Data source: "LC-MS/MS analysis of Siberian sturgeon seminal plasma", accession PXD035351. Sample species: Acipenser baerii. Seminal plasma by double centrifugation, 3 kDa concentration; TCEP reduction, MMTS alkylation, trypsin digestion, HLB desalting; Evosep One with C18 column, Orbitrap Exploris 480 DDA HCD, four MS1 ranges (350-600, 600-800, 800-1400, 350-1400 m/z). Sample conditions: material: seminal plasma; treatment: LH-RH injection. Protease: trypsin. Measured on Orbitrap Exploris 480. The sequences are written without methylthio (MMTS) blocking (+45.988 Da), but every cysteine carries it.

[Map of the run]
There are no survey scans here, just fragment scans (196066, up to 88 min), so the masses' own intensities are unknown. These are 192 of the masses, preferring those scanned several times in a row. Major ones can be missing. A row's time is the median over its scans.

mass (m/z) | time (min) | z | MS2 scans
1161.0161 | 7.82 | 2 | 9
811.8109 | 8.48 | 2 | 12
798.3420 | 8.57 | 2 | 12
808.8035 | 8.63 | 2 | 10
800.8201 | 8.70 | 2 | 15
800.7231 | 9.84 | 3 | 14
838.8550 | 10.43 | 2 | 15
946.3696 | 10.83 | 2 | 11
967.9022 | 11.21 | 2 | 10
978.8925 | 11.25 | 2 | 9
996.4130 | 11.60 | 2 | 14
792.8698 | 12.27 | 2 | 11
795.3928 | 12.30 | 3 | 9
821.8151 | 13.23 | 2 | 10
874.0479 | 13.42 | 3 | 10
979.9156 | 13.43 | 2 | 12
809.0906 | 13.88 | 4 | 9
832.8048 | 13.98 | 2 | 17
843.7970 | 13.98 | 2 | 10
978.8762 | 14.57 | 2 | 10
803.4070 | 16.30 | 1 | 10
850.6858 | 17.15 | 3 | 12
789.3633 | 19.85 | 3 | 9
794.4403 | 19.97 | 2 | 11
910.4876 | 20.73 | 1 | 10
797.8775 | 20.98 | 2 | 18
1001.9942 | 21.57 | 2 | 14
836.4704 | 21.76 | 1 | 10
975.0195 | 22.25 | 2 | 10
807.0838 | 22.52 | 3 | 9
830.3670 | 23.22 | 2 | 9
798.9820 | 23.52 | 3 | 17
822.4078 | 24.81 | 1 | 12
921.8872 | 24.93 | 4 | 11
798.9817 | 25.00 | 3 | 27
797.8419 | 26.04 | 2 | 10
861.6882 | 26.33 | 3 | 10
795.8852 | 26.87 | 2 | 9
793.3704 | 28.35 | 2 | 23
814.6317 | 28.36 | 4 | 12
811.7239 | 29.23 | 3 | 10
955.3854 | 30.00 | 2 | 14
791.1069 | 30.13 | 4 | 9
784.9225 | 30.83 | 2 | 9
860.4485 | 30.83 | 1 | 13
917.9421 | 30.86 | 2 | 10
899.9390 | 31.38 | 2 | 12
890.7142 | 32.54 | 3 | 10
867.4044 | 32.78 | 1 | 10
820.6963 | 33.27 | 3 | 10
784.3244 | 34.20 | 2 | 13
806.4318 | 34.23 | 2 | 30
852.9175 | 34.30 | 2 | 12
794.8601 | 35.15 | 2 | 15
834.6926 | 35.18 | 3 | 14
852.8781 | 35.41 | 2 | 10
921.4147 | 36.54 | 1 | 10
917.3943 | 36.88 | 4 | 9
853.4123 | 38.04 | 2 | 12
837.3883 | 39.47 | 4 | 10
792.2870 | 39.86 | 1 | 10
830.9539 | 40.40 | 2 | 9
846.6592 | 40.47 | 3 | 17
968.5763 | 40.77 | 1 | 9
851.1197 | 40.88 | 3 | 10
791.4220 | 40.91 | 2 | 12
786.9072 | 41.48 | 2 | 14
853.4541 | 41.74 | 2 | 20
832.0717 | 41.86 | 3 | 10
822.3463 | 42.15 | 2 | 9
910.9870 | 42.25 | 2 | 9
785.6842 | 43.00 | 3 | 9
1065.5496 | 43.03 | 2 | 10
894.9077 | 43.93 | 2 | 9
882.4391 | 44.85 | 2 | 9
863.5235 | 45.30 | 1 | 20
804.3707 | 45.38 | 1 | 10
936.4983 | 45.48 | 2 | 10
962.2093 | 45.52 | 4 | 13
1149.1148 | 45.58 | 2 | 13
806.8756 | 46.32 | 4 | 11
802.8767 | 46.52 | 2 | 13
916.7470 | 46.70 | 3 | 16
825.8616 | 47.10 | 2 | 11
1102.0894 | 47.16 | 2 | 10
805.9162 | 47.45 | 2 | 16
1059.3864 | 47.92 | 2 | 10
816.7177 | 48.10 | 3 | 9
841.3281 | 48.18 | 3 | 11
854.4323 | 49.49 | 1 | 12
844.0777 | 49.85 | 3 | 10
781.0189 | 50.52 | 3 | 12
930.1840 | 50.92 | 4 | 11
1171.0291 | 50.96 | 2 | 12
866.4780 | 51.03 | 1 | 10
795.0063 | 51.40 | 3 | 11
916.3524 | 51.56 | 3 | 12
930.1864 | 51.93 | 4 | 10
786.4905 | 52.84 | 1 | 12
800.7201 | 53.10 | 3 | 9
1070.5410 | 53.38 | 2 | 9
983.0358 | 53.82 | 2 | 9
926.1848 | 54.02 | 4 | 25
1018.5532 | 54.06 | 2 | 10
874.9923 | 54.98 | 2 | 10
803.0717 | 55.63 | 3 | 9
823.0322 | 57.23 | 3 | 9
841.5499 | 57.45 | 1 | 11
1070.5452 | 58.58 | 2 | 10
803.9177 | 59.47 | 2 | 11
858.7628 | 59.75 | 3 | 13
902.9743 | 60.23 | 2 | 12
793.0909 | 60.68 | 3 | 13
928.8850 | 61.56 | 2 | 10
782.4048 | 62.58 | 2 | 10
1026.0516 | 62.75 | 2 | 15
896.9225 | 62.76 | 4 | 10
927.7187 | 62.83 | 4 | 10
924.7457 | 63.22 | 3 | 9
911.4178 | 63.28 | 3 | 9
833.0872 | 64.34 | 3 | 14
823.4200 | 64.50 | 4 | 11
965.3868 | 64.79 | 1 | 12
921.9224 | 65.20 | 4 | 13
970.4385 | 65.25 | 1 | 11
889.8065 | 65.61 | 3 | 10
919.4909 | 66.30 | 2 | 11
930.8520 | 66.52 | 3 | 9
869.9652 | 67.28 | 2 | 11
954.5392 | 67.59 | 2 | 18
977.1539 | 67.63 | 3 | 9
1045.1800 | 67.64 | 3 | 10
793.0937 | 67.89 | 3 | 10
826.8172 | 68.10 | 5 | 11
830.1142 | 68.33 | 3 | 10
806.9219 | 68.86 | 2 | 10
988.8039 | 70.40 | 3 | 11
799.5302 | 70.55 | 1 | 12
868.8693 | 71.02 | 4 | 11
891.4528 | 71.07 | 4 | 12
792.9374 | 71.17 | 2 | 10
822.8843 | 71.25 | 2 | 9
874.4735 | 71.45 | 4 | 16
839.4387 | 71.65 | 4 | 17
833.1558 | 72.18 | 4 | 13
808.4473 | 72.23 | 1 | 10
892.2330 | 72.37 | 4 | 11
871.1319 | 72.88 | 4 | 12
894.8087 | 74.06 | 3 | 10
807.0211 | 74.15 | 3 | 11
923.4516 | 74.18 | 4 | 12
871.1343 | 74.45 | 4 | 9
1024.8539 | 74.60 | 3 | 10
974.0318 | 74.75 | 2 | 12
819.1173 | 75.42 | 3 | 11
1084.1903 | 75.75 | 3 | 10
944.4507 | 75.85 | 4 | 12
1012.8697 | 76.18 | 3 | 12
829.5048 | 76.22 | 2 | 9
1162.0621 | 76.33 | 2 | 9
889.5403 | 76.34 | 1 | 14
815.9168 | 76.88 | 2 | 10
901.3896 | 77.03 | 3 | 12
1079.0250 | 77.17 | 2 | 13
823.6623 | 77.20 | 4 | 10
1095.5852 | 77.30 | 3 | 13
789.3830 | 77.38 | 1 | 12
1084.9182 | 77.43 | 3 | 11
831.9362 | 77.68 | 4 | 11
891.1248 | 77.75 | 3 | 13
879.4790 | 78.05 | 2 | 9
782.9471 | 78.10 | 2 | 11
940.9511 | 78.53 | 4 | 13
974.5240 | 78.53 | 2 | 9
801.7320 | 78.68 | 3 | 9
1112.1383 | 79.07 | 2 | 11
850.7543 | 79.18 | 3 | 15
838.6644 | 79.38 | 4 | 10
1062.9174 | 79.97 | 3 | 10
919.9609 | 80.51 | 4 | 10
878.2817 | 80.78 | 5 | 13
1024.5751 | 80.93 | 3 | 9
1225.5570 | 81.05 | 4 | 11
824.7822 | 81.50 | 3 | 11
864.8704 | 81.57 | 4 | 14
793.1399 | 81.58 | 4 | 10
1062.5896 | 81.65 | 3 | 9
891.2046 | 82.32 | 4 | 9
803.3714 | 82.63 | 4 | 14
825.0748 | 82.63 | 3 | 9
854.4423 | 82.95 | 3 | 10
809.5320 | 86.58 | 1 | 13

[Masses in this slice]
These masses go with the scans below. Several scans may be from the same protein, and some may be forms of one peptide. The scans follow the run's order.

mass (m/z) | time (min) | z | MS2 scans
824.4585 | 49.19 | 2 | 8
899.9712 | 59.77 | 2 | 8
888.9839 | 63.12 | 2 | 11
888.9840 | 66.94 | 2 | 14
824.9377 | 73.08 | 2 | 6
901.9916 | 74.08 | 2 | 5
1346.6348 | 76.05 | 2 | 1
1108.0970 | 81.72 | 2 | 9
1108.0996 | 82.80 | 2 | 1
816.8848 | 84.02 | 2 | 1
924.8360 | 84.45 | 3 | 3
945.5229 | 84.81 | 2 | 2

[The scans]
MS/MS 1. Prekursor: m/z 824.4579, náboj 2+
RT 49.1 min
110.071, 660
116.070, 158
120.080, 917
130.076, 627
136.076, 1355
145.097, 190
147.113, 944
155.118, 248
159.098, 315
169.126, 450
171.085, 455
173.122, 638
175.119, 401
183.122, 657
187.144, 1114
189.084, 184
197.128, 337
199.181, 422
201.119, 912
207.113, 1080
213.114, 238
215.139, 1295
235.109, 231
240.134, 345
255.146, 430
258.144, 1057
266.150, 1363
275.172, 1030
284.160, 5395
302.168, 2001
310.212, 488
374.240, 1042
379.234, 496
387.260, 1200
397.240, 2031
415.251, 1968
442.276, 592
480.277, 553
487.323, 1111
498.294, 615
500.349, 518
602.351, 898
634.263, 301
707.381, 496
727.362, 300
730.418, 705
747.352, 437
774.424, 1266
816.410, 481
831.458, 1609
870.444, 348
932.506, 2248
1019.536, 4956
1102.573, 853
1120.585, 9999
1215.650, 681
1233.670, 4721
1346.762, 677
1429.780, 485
Rank 1: LSTLLTSTTQDLVQK
Certainty: 99%
Ions assigned: [(147.113, "y1"), (187.144, "int(TL-CO)"), (197.128, "int(TL-H2O)"), (215.139, "int(TL)"), (258.144, "y2-NH3"), (275.172, "y2"), (284.160, "b3-H2O"), (302.168, "b3"), (374.240, "y3"), (387.260, "a4"), (415.251, "b4"), (487.323, "y4"), (602.351, "y5"), (831.458, "y7"), (932.506, "y8"), (1019.536, "y9"), (1102.573, "y10-H2O"), (1120.585, "y10"), (1215.650, "y11-H2O"), (1233.670, "y11"), (1346.762, "y12"), (1429.780, "y13-H2O")]

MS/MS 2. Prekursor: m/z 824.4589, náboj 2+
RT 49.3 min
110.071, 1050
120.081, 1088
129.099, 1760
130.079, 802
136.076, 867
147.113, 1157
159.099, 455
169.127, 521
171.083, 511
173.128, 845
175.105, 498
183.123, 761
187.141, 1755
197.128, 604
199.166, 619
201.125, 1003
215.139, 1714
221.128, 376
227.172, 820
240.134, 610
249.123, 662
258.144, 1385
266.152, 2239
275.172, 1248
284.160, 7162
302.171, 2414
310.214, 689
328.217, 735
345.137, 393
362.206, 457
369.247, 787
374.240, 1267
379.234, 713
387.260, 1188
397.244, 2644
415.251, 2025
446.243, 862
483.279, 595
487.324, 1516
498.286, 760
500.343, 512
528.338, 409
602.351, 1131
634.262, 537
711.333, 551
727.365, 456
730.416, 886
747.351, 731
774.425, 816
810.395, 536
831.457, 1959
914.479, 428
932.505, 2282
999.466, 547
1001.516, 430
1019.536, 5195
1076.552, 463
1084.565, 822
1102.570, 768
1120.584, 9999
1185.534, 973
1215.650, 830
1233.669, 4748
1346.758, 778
Same precursor as scan 1 and at about the same time. Shared peaks include that scan's y4, y5, y7, y8, y9, y10, y11 and y12.
Rank 1: LSTLLTSTTQDLVQK
Certainty: 99%
Ions assigned: [(147.113, "y1"), (173.128, "a2"), (197.128, "int(TL-H2O)"), (201.125, "b2"), (215.139, "int(TL)"), (258.144, "y2-NH3"), (275.172, "y2"), (284.160, "b3-H2O"), (302.171, "b3"), (374.240, "y3"), (387.260, "a4"), (397.244, "b4-H2O"), (415.251, "b4"), (487.324, "y4"), (500.343, "a5"), (528.338, "b5"), (602.351, "y5"), (730.416, "y6"), (831.457, "y7"), (932.505, "y8"), (1019.536, "y9"), (1102.570, "y10-H2O"), (1120.584, "y10"), (1215.650, "y11-H2O"), (1233.669, "y11"), (1346.758, "y12")]

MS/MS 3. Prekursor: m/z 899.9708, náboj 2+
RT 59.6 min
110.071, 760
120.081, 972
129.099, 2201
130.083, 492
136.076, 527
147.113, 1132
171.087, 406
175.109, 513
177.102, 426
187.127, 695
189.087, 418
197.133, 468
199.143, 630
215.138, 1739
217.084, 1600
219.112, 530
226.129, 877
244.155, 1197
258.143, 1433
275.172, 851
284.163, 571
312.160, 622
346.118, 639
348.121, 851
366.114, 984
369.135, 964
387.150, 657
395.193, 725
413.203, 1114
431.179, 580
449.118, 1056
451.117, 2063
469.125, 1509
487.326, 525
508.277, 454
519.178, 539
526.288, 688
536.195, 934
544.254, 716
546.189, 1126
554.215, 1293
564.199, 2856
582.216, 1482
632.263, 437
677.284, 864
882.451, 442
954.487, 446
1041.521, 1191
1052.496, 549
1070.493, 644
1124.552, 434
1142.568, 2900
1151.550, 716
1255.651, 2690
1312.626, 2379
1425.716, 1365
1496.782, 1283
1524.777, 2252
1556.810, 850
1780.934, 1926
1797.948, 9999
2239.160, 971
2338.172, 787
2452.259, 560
Compared with scan 2, this peptide measures about 151.02 Da heavier. Shared peaks include that scan's y1, y2 and y4.
Rank 1: ELSTLLTSTTQDLVQK + a sodium ion in place of a proton (+21.982 Da) (site open)
Certainty: 90%
Ions assigned: [(147.113, "y1"), (215.138, "a2"), (258.143, "y2-NH3"), (275.172, "y2"), (413.203, "b4-H2O"), (487.326, "y4"), (526.288, "b5-H2O"), (954.487, "y8"), (1041.521, "y9"), (1124.552, "y10-H2O"), (1142.568, "y10"), (1255.651, "y11"), (1312.626, "b12"), (1425.716, "b13"), (1496.782, "a14"), (1524.777, "b14"), (1556.810, "y14")]

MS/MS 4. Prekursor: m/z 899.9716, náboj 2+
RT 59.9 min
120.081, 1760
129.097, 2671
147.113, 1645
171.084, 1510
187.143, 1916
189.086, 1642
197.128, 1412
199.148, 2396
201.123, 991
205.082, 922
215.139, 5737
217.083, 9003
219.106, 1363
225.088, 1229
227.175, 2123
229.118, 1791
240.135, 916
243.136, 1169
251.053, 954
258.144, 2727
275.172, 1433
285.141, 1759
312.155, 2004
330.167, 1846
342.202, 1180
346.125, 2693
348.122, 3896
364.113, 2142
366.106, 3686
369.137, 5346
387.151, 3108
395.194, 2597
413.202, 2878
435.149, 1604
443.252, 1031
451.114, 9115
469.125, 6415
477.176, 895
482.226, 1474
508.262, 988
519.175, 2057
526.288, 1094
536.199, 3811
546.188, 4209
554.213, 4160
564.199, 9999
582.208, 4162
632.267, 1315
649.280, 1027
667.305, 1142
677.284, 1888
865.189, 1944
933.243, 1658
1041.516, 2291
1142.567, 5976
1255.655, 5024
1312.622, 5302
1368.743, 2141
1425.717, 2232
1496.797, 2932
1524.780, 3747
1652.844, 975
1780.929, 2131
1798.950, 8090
Same precursor as scan 3 and at about the same time. Recurring here: that scan's b12, b13, b14, y1, y2, y9, y10 and y11.
Rank 1: ELSTLLTSTTQDLVQK plus a sodium ion in place of a proton (+21.982 Da), site not determined
Certainty: 90%
Ions assigned: [(147.113, "y1"), (215.139, "a2"), (243.136, "b2"), (258.144, "y2-NH3"), (275.172, "y2"), (312.155, "b3-H2O"), (330.167, "b3"), (413.202, "b4-H2O"), (526.288, "b5-H2O"), (1041.516, "y9"), (1142.567, "y10"), (1255.655, "y11"), (1312.622, "b12"), (1368.743, "y12"), (1425.717, "b13"), (1524.780, "b14"), (1652.844, "b15"), (1798.950, "prec")]

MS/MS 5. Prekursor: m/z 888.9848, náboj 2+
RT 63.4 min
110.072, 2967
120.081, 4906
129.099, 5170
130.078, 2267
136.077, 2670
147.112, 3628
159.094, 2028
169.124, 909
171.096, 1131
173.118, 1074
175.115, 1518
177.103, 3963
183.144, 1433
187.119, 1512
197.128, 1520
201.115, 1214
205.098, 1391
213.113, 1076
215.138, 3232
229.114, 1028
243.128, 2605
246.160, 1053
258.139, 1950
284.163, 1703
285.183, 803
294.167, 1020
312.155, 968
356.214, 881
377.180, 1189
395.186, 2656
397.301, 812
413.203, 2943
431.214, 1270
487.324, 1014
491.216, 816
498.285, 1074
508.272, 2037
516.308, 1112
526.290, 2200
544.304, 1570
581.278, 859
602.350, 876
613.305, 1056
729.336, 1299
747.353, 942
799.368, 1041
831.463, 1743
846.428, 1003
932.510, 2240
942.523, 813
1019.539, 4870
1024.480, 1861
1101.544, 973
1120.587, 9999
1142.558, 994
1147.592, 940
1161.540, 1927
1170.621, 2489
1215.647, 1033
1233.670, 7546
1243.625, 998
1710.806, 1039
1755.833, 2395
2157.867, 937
Compared with scan 3, this peptide measures about 21.97 Da lighter. Shared peaks include scan 3's y1 and y4. Shifted by that mass: scan 3's y8 to 932.510, y9 to 1019.539, y10 to 1120.587, y11 to 1233.670.
Rank 1: ELSTLLTSTTQDLVQK
Certainty: 99%
Ions assigned: [(147.112, "y1"), (215.138, "a2"), (312.155, "b3-H2O"), (413.203, "b4-H2O"), (431.214, "b4"), (487.324, "y4"), (526.290, "b5-H2O"), (544.304, "b5"), (602.350, "y5"), (831.463, "y7"), (932.510, "y8"), (1019.539, "y9"), (1120.587, "y10"), (1215.647, "y11-H2O"), (1233.670, "y11")]

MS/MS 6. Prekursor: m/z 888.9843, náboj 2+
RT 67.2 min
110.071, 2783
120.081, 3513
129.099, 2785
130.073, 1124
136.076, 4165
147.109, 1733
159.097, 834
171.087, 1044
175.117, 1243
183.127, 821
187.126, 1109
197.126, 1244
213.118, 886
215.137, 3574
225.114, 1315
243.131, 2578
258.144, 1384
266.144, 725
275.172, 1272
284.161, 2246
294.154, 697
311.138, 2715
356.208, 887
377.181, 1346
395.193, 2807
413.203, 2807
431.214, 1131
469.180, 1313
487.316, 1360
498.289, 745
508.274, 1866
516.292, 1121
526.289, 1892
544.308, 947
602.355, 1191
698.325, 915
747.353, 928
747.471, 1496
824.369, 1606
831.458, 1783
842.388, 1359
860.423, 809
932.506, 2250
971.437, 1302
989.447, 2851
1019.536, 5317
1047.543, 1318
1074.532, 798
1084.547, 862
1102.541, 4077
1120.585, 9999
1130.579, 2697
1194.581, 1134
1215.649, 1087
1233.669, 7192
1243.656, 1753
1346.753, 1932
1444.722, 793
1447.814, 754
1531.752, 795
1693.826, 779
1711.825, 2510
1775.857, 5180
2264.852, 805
The same precursor as scan 5, but 4 min later. Recurring here: scan 5's b4, y5, y7, y8, y9, y10 and y11.
Rank 1: ELSTLLTSTTQDLVQK
Certainty: 99%
Ions assigned: [(215.137, "a2"), (243.131, "b2"), (258.144, "y2-NH3"), (275.172, "y2"), (413.203, "b4-H2O"), (431.214, "b4"), (526.289, "b5-H2O"), (602.355, "y5"), (831.458, "y7"), (932.506, "y8"), (1019.536, "y9"), (1120.585, "y10"), (1215.649, "y11-H2O"), (1233.669, "y11"), (1346.753, "y12"), (1447.814, "y13")]

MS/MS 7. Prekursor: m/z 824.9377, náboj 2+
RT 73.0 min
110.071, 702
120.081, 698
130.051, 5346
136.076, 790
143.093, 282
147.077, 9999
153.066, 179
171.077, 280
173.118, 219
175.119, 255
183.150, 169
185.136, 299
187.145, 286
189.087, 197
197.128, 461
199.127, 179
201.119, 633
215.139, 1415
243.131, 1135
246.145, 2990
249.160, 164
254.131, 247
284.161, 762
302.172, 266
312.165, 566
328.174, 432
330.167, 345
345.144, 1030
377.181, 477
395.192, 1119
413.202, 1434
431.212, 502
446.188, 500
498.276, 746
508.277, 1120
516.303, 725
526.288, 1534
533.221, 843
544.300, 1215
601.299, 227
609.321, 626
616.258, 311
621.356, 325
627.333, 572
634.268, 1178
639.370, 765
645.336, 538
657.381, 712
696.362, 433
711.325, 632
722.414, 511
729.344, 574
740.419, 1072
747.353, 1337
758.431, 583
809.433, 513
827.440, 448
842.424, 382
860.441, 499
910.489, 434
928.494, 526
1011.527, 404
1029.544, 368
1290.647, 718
Relative to scan 6, the neutral mass is about 128.09 Da lighter. Recurring here: that scan's b2 and b4. Shifted by that mass: that scan's y2 to 147.077 (y1 here).
Rank 1: ELSTLLTSTTQDLVQ
Certainty: 99%
Ions assigned: [(130.051, "y1-NH3"), (147.077, "y1"), (171.077, "int(ST-H2O)"), (189.087, "int(ST)"), (215.139, "a2"), (243.131, "b2"), (246.145, "y2"), (302.172, "a3"), (330.167, "b3"), (345.144, "int(TQD)"), (413.202, "b4-H2O"), (431.212, "b4"), (446.188, "int(TTQD)"), (516.303, "a5"), (526.288, "b5-H2O"), (544.300, "b5"), (639.370, "b6-H2O"), (657.381, "b6"), (740.419, "b7-H2O"), (758.431, "b7"), (827.440, "b8-H2O"), (928.494, "b9-H2O"), (1029.544, "b10-H2O"), (1290.647, "b12")]

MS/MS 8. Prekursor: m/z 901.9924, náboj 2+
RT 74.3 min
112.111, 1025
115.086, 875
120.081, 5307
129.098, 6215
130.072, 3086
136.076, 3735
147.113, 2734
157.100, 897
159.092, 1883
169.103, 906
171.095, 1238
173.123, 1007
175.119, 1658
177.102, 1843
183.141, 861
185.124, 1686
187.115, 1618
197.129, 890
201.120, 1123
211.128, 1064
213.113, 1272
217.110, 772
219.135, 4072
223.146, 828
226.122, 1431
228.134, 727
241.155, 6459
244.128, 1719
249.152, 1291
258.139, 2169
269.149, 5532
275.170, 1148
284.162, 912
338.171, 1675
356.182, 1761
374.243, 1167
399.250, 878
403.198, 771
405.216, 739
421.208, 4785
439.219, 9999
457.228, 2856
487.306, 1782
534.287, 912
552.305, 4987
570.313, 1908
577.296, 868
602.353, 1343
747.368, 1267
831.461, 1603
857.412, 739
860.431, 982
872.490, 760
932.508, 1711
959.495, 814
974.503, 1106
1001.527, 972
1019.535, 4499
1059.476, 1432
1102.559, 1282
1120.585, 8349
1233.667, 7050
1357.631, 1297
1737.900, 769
Compared with scan 5, the neutral mass is about 26.02 Da heavier. Shared peaks include scan 5's y1, y5, y7, y8, y9, y10 and y11. Moved by the same mass: that scan's b4 to 457.228, b5 to 570.313.
Rank 1: [+26.0157]-ELSTLLTSTTQDLVQK
Certainty: 90%
Ions assigned: [(147.113, "y1"), (228.134, "int(VQ)"), (241.155, "a2"), (269.149, "b2"), (275.170, "y2"), (338.171, "b3-H2O"), (356.182, "b3"), (374.243, "y3"), (439.219, "b4-H2O"), (457.228, "b4"), (552.305, "b5-H2O"), (570.313, "b5"), (602.353, "y5"), (831.461, "y7"), (932.508, "y8"), (1001.527, "y9-H2O"), (1019.535, "y9"), (1102.559, "y10-H2O"), (1120.585, "y10"), (1233.667, "y11")]

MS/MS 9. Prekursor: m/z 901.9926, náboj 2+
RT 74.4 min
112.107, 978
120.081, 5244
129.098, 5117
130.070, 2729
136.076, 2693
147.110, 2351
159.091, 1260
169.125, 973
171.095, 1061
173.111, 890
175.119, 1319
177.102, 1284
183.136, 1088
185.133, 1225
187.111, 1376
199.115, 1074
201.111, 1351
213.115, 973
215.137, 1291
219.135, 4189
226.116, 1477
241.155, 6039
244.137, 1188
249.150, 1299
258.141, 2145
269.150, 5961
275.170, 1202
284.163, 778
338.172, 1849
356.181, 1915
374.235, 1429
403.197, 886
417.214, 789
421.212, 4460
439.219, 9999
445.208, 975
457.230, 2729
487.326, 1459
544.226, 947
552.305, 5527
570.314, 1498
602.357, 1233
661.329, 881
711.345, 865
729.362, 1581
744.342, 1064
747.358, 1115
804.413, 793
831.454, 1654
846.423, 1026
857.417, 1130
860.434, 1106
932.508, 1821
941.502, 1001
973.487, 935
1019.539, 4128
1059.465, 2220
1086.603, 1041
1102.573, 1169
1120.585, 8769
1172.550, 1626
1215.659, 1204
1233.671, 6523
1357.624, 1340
The same precursor as scan 8 and at about the same time. Recurring here: scan 8's y2, y3, y5, y7, y8, y9, y10 and y11.
Rank 1: [+26.0157]-ELSTLLTSTTQDLVQK
Certainty: 90%
Ions assigned: [(147.110, "y1"), (241.155, "a2"), (258.141, "y2-NH3"), (269.150, "b2"), (275.170, "y2"), (338.172, "b3-H2O"), (356.181, "b3"), (374.235, "y3"), (439.219, "b4-H2O"), (457.230, "b4"), (487.326, "y4"), (552.305, "b5-H2O"), (570.314, "b5"), (602.357, "y5"), (831.454, "y7"), (932.508, "y8"), (1019.539, "y9"), (1102.573, "y10-H2O"), (1120.585, "y10"), (1215.659, "y11-H2O"), (1233.671, "y11")]

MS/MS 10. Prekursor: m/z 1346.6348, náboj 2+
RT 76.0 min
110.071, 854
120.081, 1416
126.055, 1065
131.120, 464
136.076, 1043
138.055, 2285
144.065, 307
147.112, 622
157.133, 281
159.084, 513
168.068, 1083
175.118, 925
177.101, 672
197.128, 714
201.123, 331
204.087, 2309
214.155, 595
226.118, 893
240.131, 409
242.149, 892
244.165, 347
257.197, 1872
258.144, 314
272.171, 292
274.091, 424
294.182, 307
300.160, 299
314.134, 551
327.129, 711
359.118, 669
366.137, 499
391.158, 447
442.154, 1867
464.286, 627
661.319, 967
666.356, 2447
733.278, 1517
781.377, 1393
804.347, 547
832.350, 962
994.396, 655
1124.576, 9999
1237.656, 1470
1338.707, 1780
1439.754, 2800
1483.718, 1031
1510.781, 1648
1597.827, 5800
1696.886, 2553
Rank 1: FN[+0.9840]PNDDYQVSATTLPFVDSLQYR as its M+1 isotope
Certainty: 50%
Alternative assignments: FNPN[+0.9840]DDYQVSATTLPFVDSLQYR as its M+1 isotope - 35%; another sequence or form - 15%
Ions assigned, assuming the first: [(120.081, "imm. F"), (136.076, "imm. Y"), (175.118, "y1"), (201.123, "int(SL)"), (214.155, "int(LQ-CO)"), (242.149, "int(LQ)"), (258.144, "int(VSA)"), (327.129, "int(N[+0.9840]PN)"), (442.154, "int(N[+0.9840]PND)"), (666.356, "y5"), (733.278, "int(PNDDYQ)"), (781.377, "y6"), (1124.576, "y9"), (1237.656, "y10"), (1338.707, "y11"), (1439.754, "y12"), (1510.781, "y13"), (1597.827, "y14"), (1696.886, "y15")]

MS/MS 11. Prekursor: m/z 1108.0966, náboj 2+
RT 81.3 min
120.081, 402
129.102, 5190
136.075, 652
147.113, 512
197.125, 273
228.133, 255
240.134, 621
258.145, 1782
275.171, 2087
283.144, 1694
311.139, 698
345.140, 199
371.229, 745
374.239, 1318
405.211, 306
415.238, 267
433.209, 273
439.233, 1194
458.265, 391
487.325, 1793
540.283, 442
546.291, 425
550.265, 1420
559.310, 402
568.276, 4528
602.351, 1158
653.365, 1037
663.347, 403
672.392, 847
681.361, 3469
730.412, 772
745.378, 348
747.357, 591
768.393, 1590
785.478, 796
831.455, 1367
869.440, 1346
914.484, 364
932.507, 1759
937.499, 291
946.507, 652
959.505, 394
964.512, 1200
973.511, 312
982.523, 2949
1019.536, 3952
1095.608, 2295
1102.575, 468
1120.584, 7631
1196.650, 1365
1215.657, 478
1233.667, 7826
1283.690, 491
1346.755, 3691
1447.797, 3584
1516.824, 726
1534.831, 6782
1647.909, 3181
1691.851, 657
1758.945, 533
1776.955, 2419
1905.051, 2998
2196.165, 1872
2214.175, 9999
Compared with scan 5, the neutral mass is about 438.22 Da heavier. The peaks in common include that scan's y1, y4, y5, y7, y8, y9, y10 and y11. Shifted by that mass: that scan's b4 to 869.440 (b7 here), b5 to 982.523 (b8 here).
Rank 1: YFKELSTLLTSTTQDLVQK
Certainty: 99%
Ions assigned: [(120.081, "imm. F"), (129.102, "y1-H2O"), (136.075, "imm. Y"), (147.113, "y1"), (228.133, "int(VQ)"), (258.145, "y2-NH3"), (275.171, "y2"), (283.144, "a2"), (311.139, "b2"), (345.140, "int(TQD)"), (371.229, "int(KEL)"), (374.239, "y3"), (405.211, "int(FKE)"), (439.233, "b3"), (487.325, "y4"), (540.283, "a4"), (550.265, "b4-H2O"), (568.276, "b4"), (602.351, "y5"), (653.365, "a5"), (663.347, "b5-H2O"), (681.361, "b5"), (730.412, "y6"), (768.393, "b6"), (831.455, "y7"), (869.440, "b7"), (932.507, "y8"), (964.512, "b8-H2O"), (982.523, "b8"), (1019.536, "y9"), (1095.608, "b9"), (1102.575, "y10-H2O"), (1120.584, "y10"), (1196.650, "b10"), (1215.657, "y11-H2O"), (1233.667, "y11"), (1283.690, "b11"), (1346.755, "y12"), (1447.797, "y13"), (1516.824, "y14-H2O"), (1534.831, "y14"), (1647.909, "y15"), (1758.945, "y16-H2O"), (1776.955, "y16"), (1905.051, "y17")]

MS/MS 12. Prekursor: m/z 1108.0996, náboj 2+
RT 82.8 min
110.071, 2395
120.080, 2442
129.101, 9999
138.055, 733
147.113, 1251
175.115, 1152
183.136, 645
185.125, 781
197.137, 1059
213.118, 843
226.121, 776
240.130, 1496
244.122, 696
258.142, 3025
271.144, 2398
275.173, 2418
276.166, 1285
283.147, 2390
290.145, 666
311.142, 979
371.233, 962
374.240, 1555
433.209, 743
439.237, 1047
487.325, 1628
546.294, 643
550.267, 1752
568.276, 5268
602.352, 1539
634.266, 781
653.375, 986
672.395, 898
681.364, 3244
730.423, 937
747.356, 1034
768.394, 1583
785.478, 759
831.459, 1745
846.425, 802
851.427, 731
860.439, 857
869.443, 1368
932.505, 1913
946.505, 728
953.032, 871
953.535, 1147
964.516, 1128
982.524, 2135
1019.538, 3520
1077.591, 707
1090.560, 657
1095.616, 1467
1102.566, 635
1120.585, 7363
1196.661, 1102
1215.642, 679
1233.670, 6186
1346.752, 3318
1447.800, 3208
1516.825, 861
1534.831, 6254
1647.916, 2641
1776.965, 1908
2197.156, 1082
Same precursor as scan 11. Shared peaks include that scan's y9, y10, y11, y12, y13, y14, y15 and y16.
Rank 1: YFKELSTLLTSTTQDLVQK
Certainty: 99%
Ions assigned: [(120.080, "imm. F"), (129.101, "y1-H2O"), (147.113, "y1"), (258.142, "y2-NH3"), (275.173, "y2"), (283.147, "a2"), (311.142, "b2"), (371.233, "int(KEL)"), (374.240, "y3"), (439.237, "b3"), (487.325, "y4"), (550.267, "b4-H2O"), (568.276, "b4"), (602.352, "y5"), (681.364, "b5"), (768.394, "b6"), (831.459, "y7"), (851.427, "b7-H2O"), (869.443, "b7"), (932.505, "y8"), (953.032, "y17^2"), (953.535, "y17^2+i"), (964.516, "b8-H2O"), (982.524, "b8"), (1019.538, "y9"), (1077.591, "b9-H2O"), (1095.616, "b9"), (1102.566, "y10-H2O"), (1120.585, "y10"), (1196.661, "b10"), (1233.670, "y11"), (1346.752, "y12"), (1447.800, "y13"), (1516.825, "y14-H2O"), (1534.831, "y14"), (1647.916, "y15"), (1776.965, "y16")]

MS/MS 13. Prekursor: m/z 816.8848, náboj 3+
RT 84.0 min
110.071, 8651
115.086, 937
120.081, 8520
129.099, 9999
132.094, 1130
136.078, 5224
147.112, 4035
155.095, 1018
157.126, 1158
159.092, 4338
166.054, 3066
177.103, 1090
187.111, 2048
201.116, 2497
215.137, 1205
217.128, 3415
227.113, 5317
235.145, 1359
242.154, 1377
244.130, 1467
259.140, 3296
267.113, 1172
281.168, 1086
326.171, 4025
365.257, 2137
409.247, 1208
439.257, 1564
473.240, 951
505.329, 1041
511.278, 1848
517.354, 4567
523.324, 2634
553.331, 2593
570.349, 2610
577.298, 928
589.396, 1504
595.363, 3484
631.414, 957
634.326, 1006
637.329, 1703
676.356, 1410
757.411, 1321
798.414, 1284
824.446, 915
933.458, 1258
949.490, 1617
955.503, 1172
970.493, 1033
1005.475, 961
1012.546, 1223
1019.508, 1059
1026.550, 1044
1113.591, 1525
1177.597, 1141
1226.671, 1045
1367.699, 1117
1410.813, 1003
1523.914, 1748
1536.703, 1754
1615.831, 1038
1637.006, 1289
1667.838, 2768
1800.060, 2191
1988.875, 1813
Rank 1: no reliable match

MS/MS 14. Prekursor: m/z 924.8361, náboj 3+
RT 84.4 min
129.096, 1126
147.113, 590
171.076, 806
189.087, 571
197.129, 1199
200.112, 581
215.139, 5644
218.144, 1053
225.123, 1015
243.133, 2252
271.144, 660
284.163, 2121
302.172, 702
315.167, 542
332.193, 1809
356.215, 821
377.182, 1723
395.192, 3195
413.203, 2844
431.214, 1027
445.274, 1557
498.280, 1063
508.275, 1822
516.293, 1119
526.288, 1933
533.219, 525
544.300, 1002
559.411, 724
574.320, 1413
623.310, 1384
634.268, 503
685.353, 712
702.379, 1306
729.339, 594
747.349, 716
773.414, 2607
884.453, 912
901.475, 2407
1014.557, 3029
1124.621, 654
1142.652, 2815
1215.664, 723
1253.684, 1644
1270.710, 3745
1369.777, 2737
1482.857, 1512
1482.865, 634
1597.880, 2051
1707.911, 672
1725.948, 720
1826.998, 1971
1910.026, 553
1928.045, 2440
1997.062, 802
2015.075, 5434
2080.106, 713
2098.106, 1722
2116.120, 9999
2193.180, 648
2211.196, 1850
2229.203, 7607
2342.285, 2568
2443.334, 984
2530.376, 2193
Against scan 5, the neutral mass is about 995.53 Da heavier. Recurring here: that scan's b4, b5 and y1. Moved by the same mass: that scan's y4 to 1482.865 (y13 here), y5 to 1597.880 (y14 here), y7 to 1826.998 (y16 here), y8 to 1928.045 (y17 here), y9 to 2015.075 (y18 here).
Rank 1: ELSTLLTSTTQDLVQKLQAQELNAK
Certainty: 99%
Ions assigned: [(147.113, "y1"), (171.076, "int(ST-H2O)"), (189.087, "int(ST)"), (215.139, "a2"), (225.123, "b2-H2O"), (243.133, "b2"), (302.172, "a3"), (315.167, "y3-NH3"), (332.193, "y3"), (413.203, "b4-H2O"), (431.214, "b4"), (445.274, "y4"), (526.288, "b5-H2O"), (544.300, "b5"), (574.320, "y5"), (685.353, "y6-NH3"), (702.379, "y6"), (773.414, "y7"), (884.453, "y8-NH3"), (901.475, "y8"), (1014.557, "y9"), (1142.652, "y10"), (1253.684, "y11-NH3"), (1270.710, "y11"), (1369.777, "y12"), (1482.865, "y13"), (1597.880, "y14"), (1725.948, "y15"), (1826.998, "y16"), (1910.026, "y17-H2O"), (1928.045, "y17"), (1997.062, "y18-H2O"), (2015.075, "y18"), (2098.106, "y19-H2O"), (2116.120, "y19"), (2211.196, "y20-H2O"), (2229.203, "y20"), (2342.285, "y21"), (2443.334, "y22"), (2530.376, "y23")]

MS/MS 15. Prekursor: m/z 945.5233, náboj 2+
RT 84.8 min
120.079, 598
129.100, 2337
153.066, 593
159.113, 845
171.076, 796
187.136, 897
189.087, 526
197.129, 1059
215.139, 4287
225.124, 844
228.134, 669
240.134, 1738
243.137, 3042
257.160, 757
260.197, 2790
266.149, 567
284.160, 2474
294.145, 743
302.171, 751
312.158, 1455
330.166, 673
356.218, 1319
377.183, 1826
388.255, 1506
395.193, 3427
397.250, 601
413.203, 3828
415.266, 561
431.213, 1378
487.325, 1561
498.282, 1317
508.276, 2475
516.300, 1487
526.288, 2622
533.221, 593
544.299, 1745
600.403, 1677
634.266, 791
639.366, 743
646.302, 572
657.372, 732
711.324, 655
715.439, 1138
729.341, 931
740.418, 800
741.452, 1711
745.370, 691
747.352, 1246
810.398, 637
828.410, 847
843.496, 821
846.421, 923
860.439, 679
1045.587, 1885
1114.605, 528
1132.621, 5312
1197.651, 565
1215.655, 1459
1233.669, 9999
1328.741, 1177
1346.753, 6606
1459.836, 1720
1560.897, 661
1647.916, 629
Against scan 5, this peptide measures about 113.08 Da heavier. Shared peaks include scan 5's b4 and b5. Shifted by that mass: scan 5's y1 to 260.197 (y2 here), y4 to 600.403 (y5 here), y5 to 715.439 (y6 here), y8 to 1045.587 (y9 here), y9 to 1132.621 (y10 here).
Rank 1: ELSTLLTSTTQDLVQKL
Certainty: 99%
Ions assigned: [(171.076, "int(ST-H2O)"), (189.087, "int(ST)"), (215.139, "a2"), (225.124, "b2-H2O"), (228.134, "int(VQ)"), (243.137, "b2"), (257.160, "int(QK)"), (260.197, "y2"), (302.171, "a3"), (312.158, "b3-H2O"), (330.166, "b3"), (388.255, "y3"), (413.203, "b4-H2O"), (431.213, "b4"), (487.325, "y4"), (516.300, "a5"), (526.288, "b5-H2O"), (544.299, "b5"), (600.403, "y5"), (639.366, "b6-H2O"), (715.439, "y6"), (740.418, "b7-H2O"), (843.496, "y7"), (1045.587, "y9"), (1114.605, "y10-H2O"), (1132.621, "y10"), (1215.655, "y11-H2O"), (1233.669, "y11"), (1328.741, "y12-H2O"), (1346.753, "y12"), (1459.836, "y13"), (1560.897, "y14"), (1647.916, "y15")]

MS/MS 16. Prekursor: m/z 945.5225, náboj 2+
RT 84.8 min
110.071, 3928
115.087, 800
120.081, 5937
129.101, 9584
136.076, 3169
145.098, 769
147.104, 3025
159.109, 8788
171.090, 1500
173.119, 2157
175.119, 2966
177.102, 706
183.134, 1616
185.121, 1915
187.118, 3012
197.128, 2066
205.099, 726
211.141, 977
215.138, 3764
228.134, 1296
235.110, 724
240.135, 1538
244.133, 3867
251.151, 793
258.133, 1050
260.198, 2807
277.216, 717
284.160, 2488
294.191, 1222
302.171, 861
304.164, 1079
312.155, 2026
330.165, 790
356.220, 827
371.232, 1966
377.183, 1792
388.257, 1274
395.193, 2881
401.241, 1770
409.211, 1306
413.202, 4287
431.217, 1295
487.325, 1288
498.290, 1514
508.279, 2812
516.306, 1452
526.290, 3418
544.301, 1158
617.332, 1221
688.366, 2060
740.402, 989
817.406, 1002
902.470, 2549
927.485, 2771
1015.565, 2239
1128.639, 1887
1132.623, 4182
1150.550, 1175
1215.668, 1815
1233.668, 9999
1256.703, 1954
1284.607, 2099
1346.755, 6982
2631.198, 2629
The same precursor as scan 15 and at about the same time. Shared peaks include scan 15's b4, b5, y2, y3, y4, y10, y11 and y12.
Rank 1: ELSTLLTSTTQDLVQKL
Certainty: 99%
Ions assigned: [(215.138, "a2"), (260.198, "y2"), (302.171, "a3"), (312.155, "b3-H2O"), (330.165, "b3"), (371.232, "y3-NH3"), (388.257, "y3"), (413.202, "b4-H2O"), (431.217, "b4"), (487.325, "y4"), (516.306, "a5"), (526.290, "b5-H2O"), (544.301, "b5"), (617.332, "y11^2"), (1132.623, "y10"), (1215.668, "y11-H2O"), (1233.668, "y11"), (1346.755, "y12")]

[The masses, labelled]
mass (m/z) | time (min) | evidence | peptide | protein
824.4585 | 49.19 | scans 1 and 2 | LSTLLTSTTQDLVQK | Type-4 ice-structuring protein LS-12 (A0A444UT93)
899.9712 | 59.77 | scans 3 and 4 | ELSTLLTSTTQDLVQK with a sodium ion in place of a proton (+21.982 Da) (unlocalised) | Type-4 ice-structuring protein LS-12 (A0A444UT93)
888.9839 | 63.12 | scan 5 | ELSTLLTSTTQDLVQK | Type-4 ice-structuring protein LS-12 (A0A444UT93)
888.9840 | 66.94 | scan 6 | ELSTLLTSTTQDLVQK | Type-4 ice-structuring protein LS-12 (A0A444UT93)
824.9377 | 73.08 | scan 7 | ELSTLLTSTTQDLVQ | Type-4 ice-structuring protein LS-12 (A0A444UT93)
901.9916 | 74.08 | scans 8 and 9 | [+26.0157]-ELSTLLTSTTQDLVQK | Type-4 ice-structuring protein LS-12 (A0A444UT93)
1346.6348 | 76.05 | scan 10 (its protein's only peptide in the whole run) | FN[+0.9840]PNDDYQVSATTLPFVDSLQYR as its M+1 isotope (uncertain) | Abnormal spindle-like microcephaly-associated protein-like (A0A444V7U5) (rests on one peptide)
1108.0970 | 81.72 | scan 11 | YFKELSTLLTSTTQDLVQK | Type-4 ice-structuring protein LS-12 (A0A444UT93)
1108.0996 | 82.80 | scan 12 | YFKELSTLLTSTTQDLVQK | Type-4 ice-structuring protein LS-12 (A0A444UT93)
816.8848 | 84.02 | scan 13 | unassigned | -
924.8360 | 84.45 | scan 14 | ELSTLLTSTTQDLVQKLQAQELNAK | Type-4 ice-structuring protein LS-12 (A0A444UT93)
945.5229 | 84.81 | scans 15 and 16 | ELSTLLTSTTQDLVQKL | Type-4 ice-structuring protein LS-12 (A0A444UT93)

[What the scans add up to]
- Scans 1, 2, 3, 4, 5, 6, 7, 8, 9, 11, 12, 14, 15 and 16: 6 peptides of Type-4 ice-structuring protein LS-12 (EOD39_21253, A0A444UT93, Acipenser ruthenus). These scans cover residues 40-67 of its 131 residues.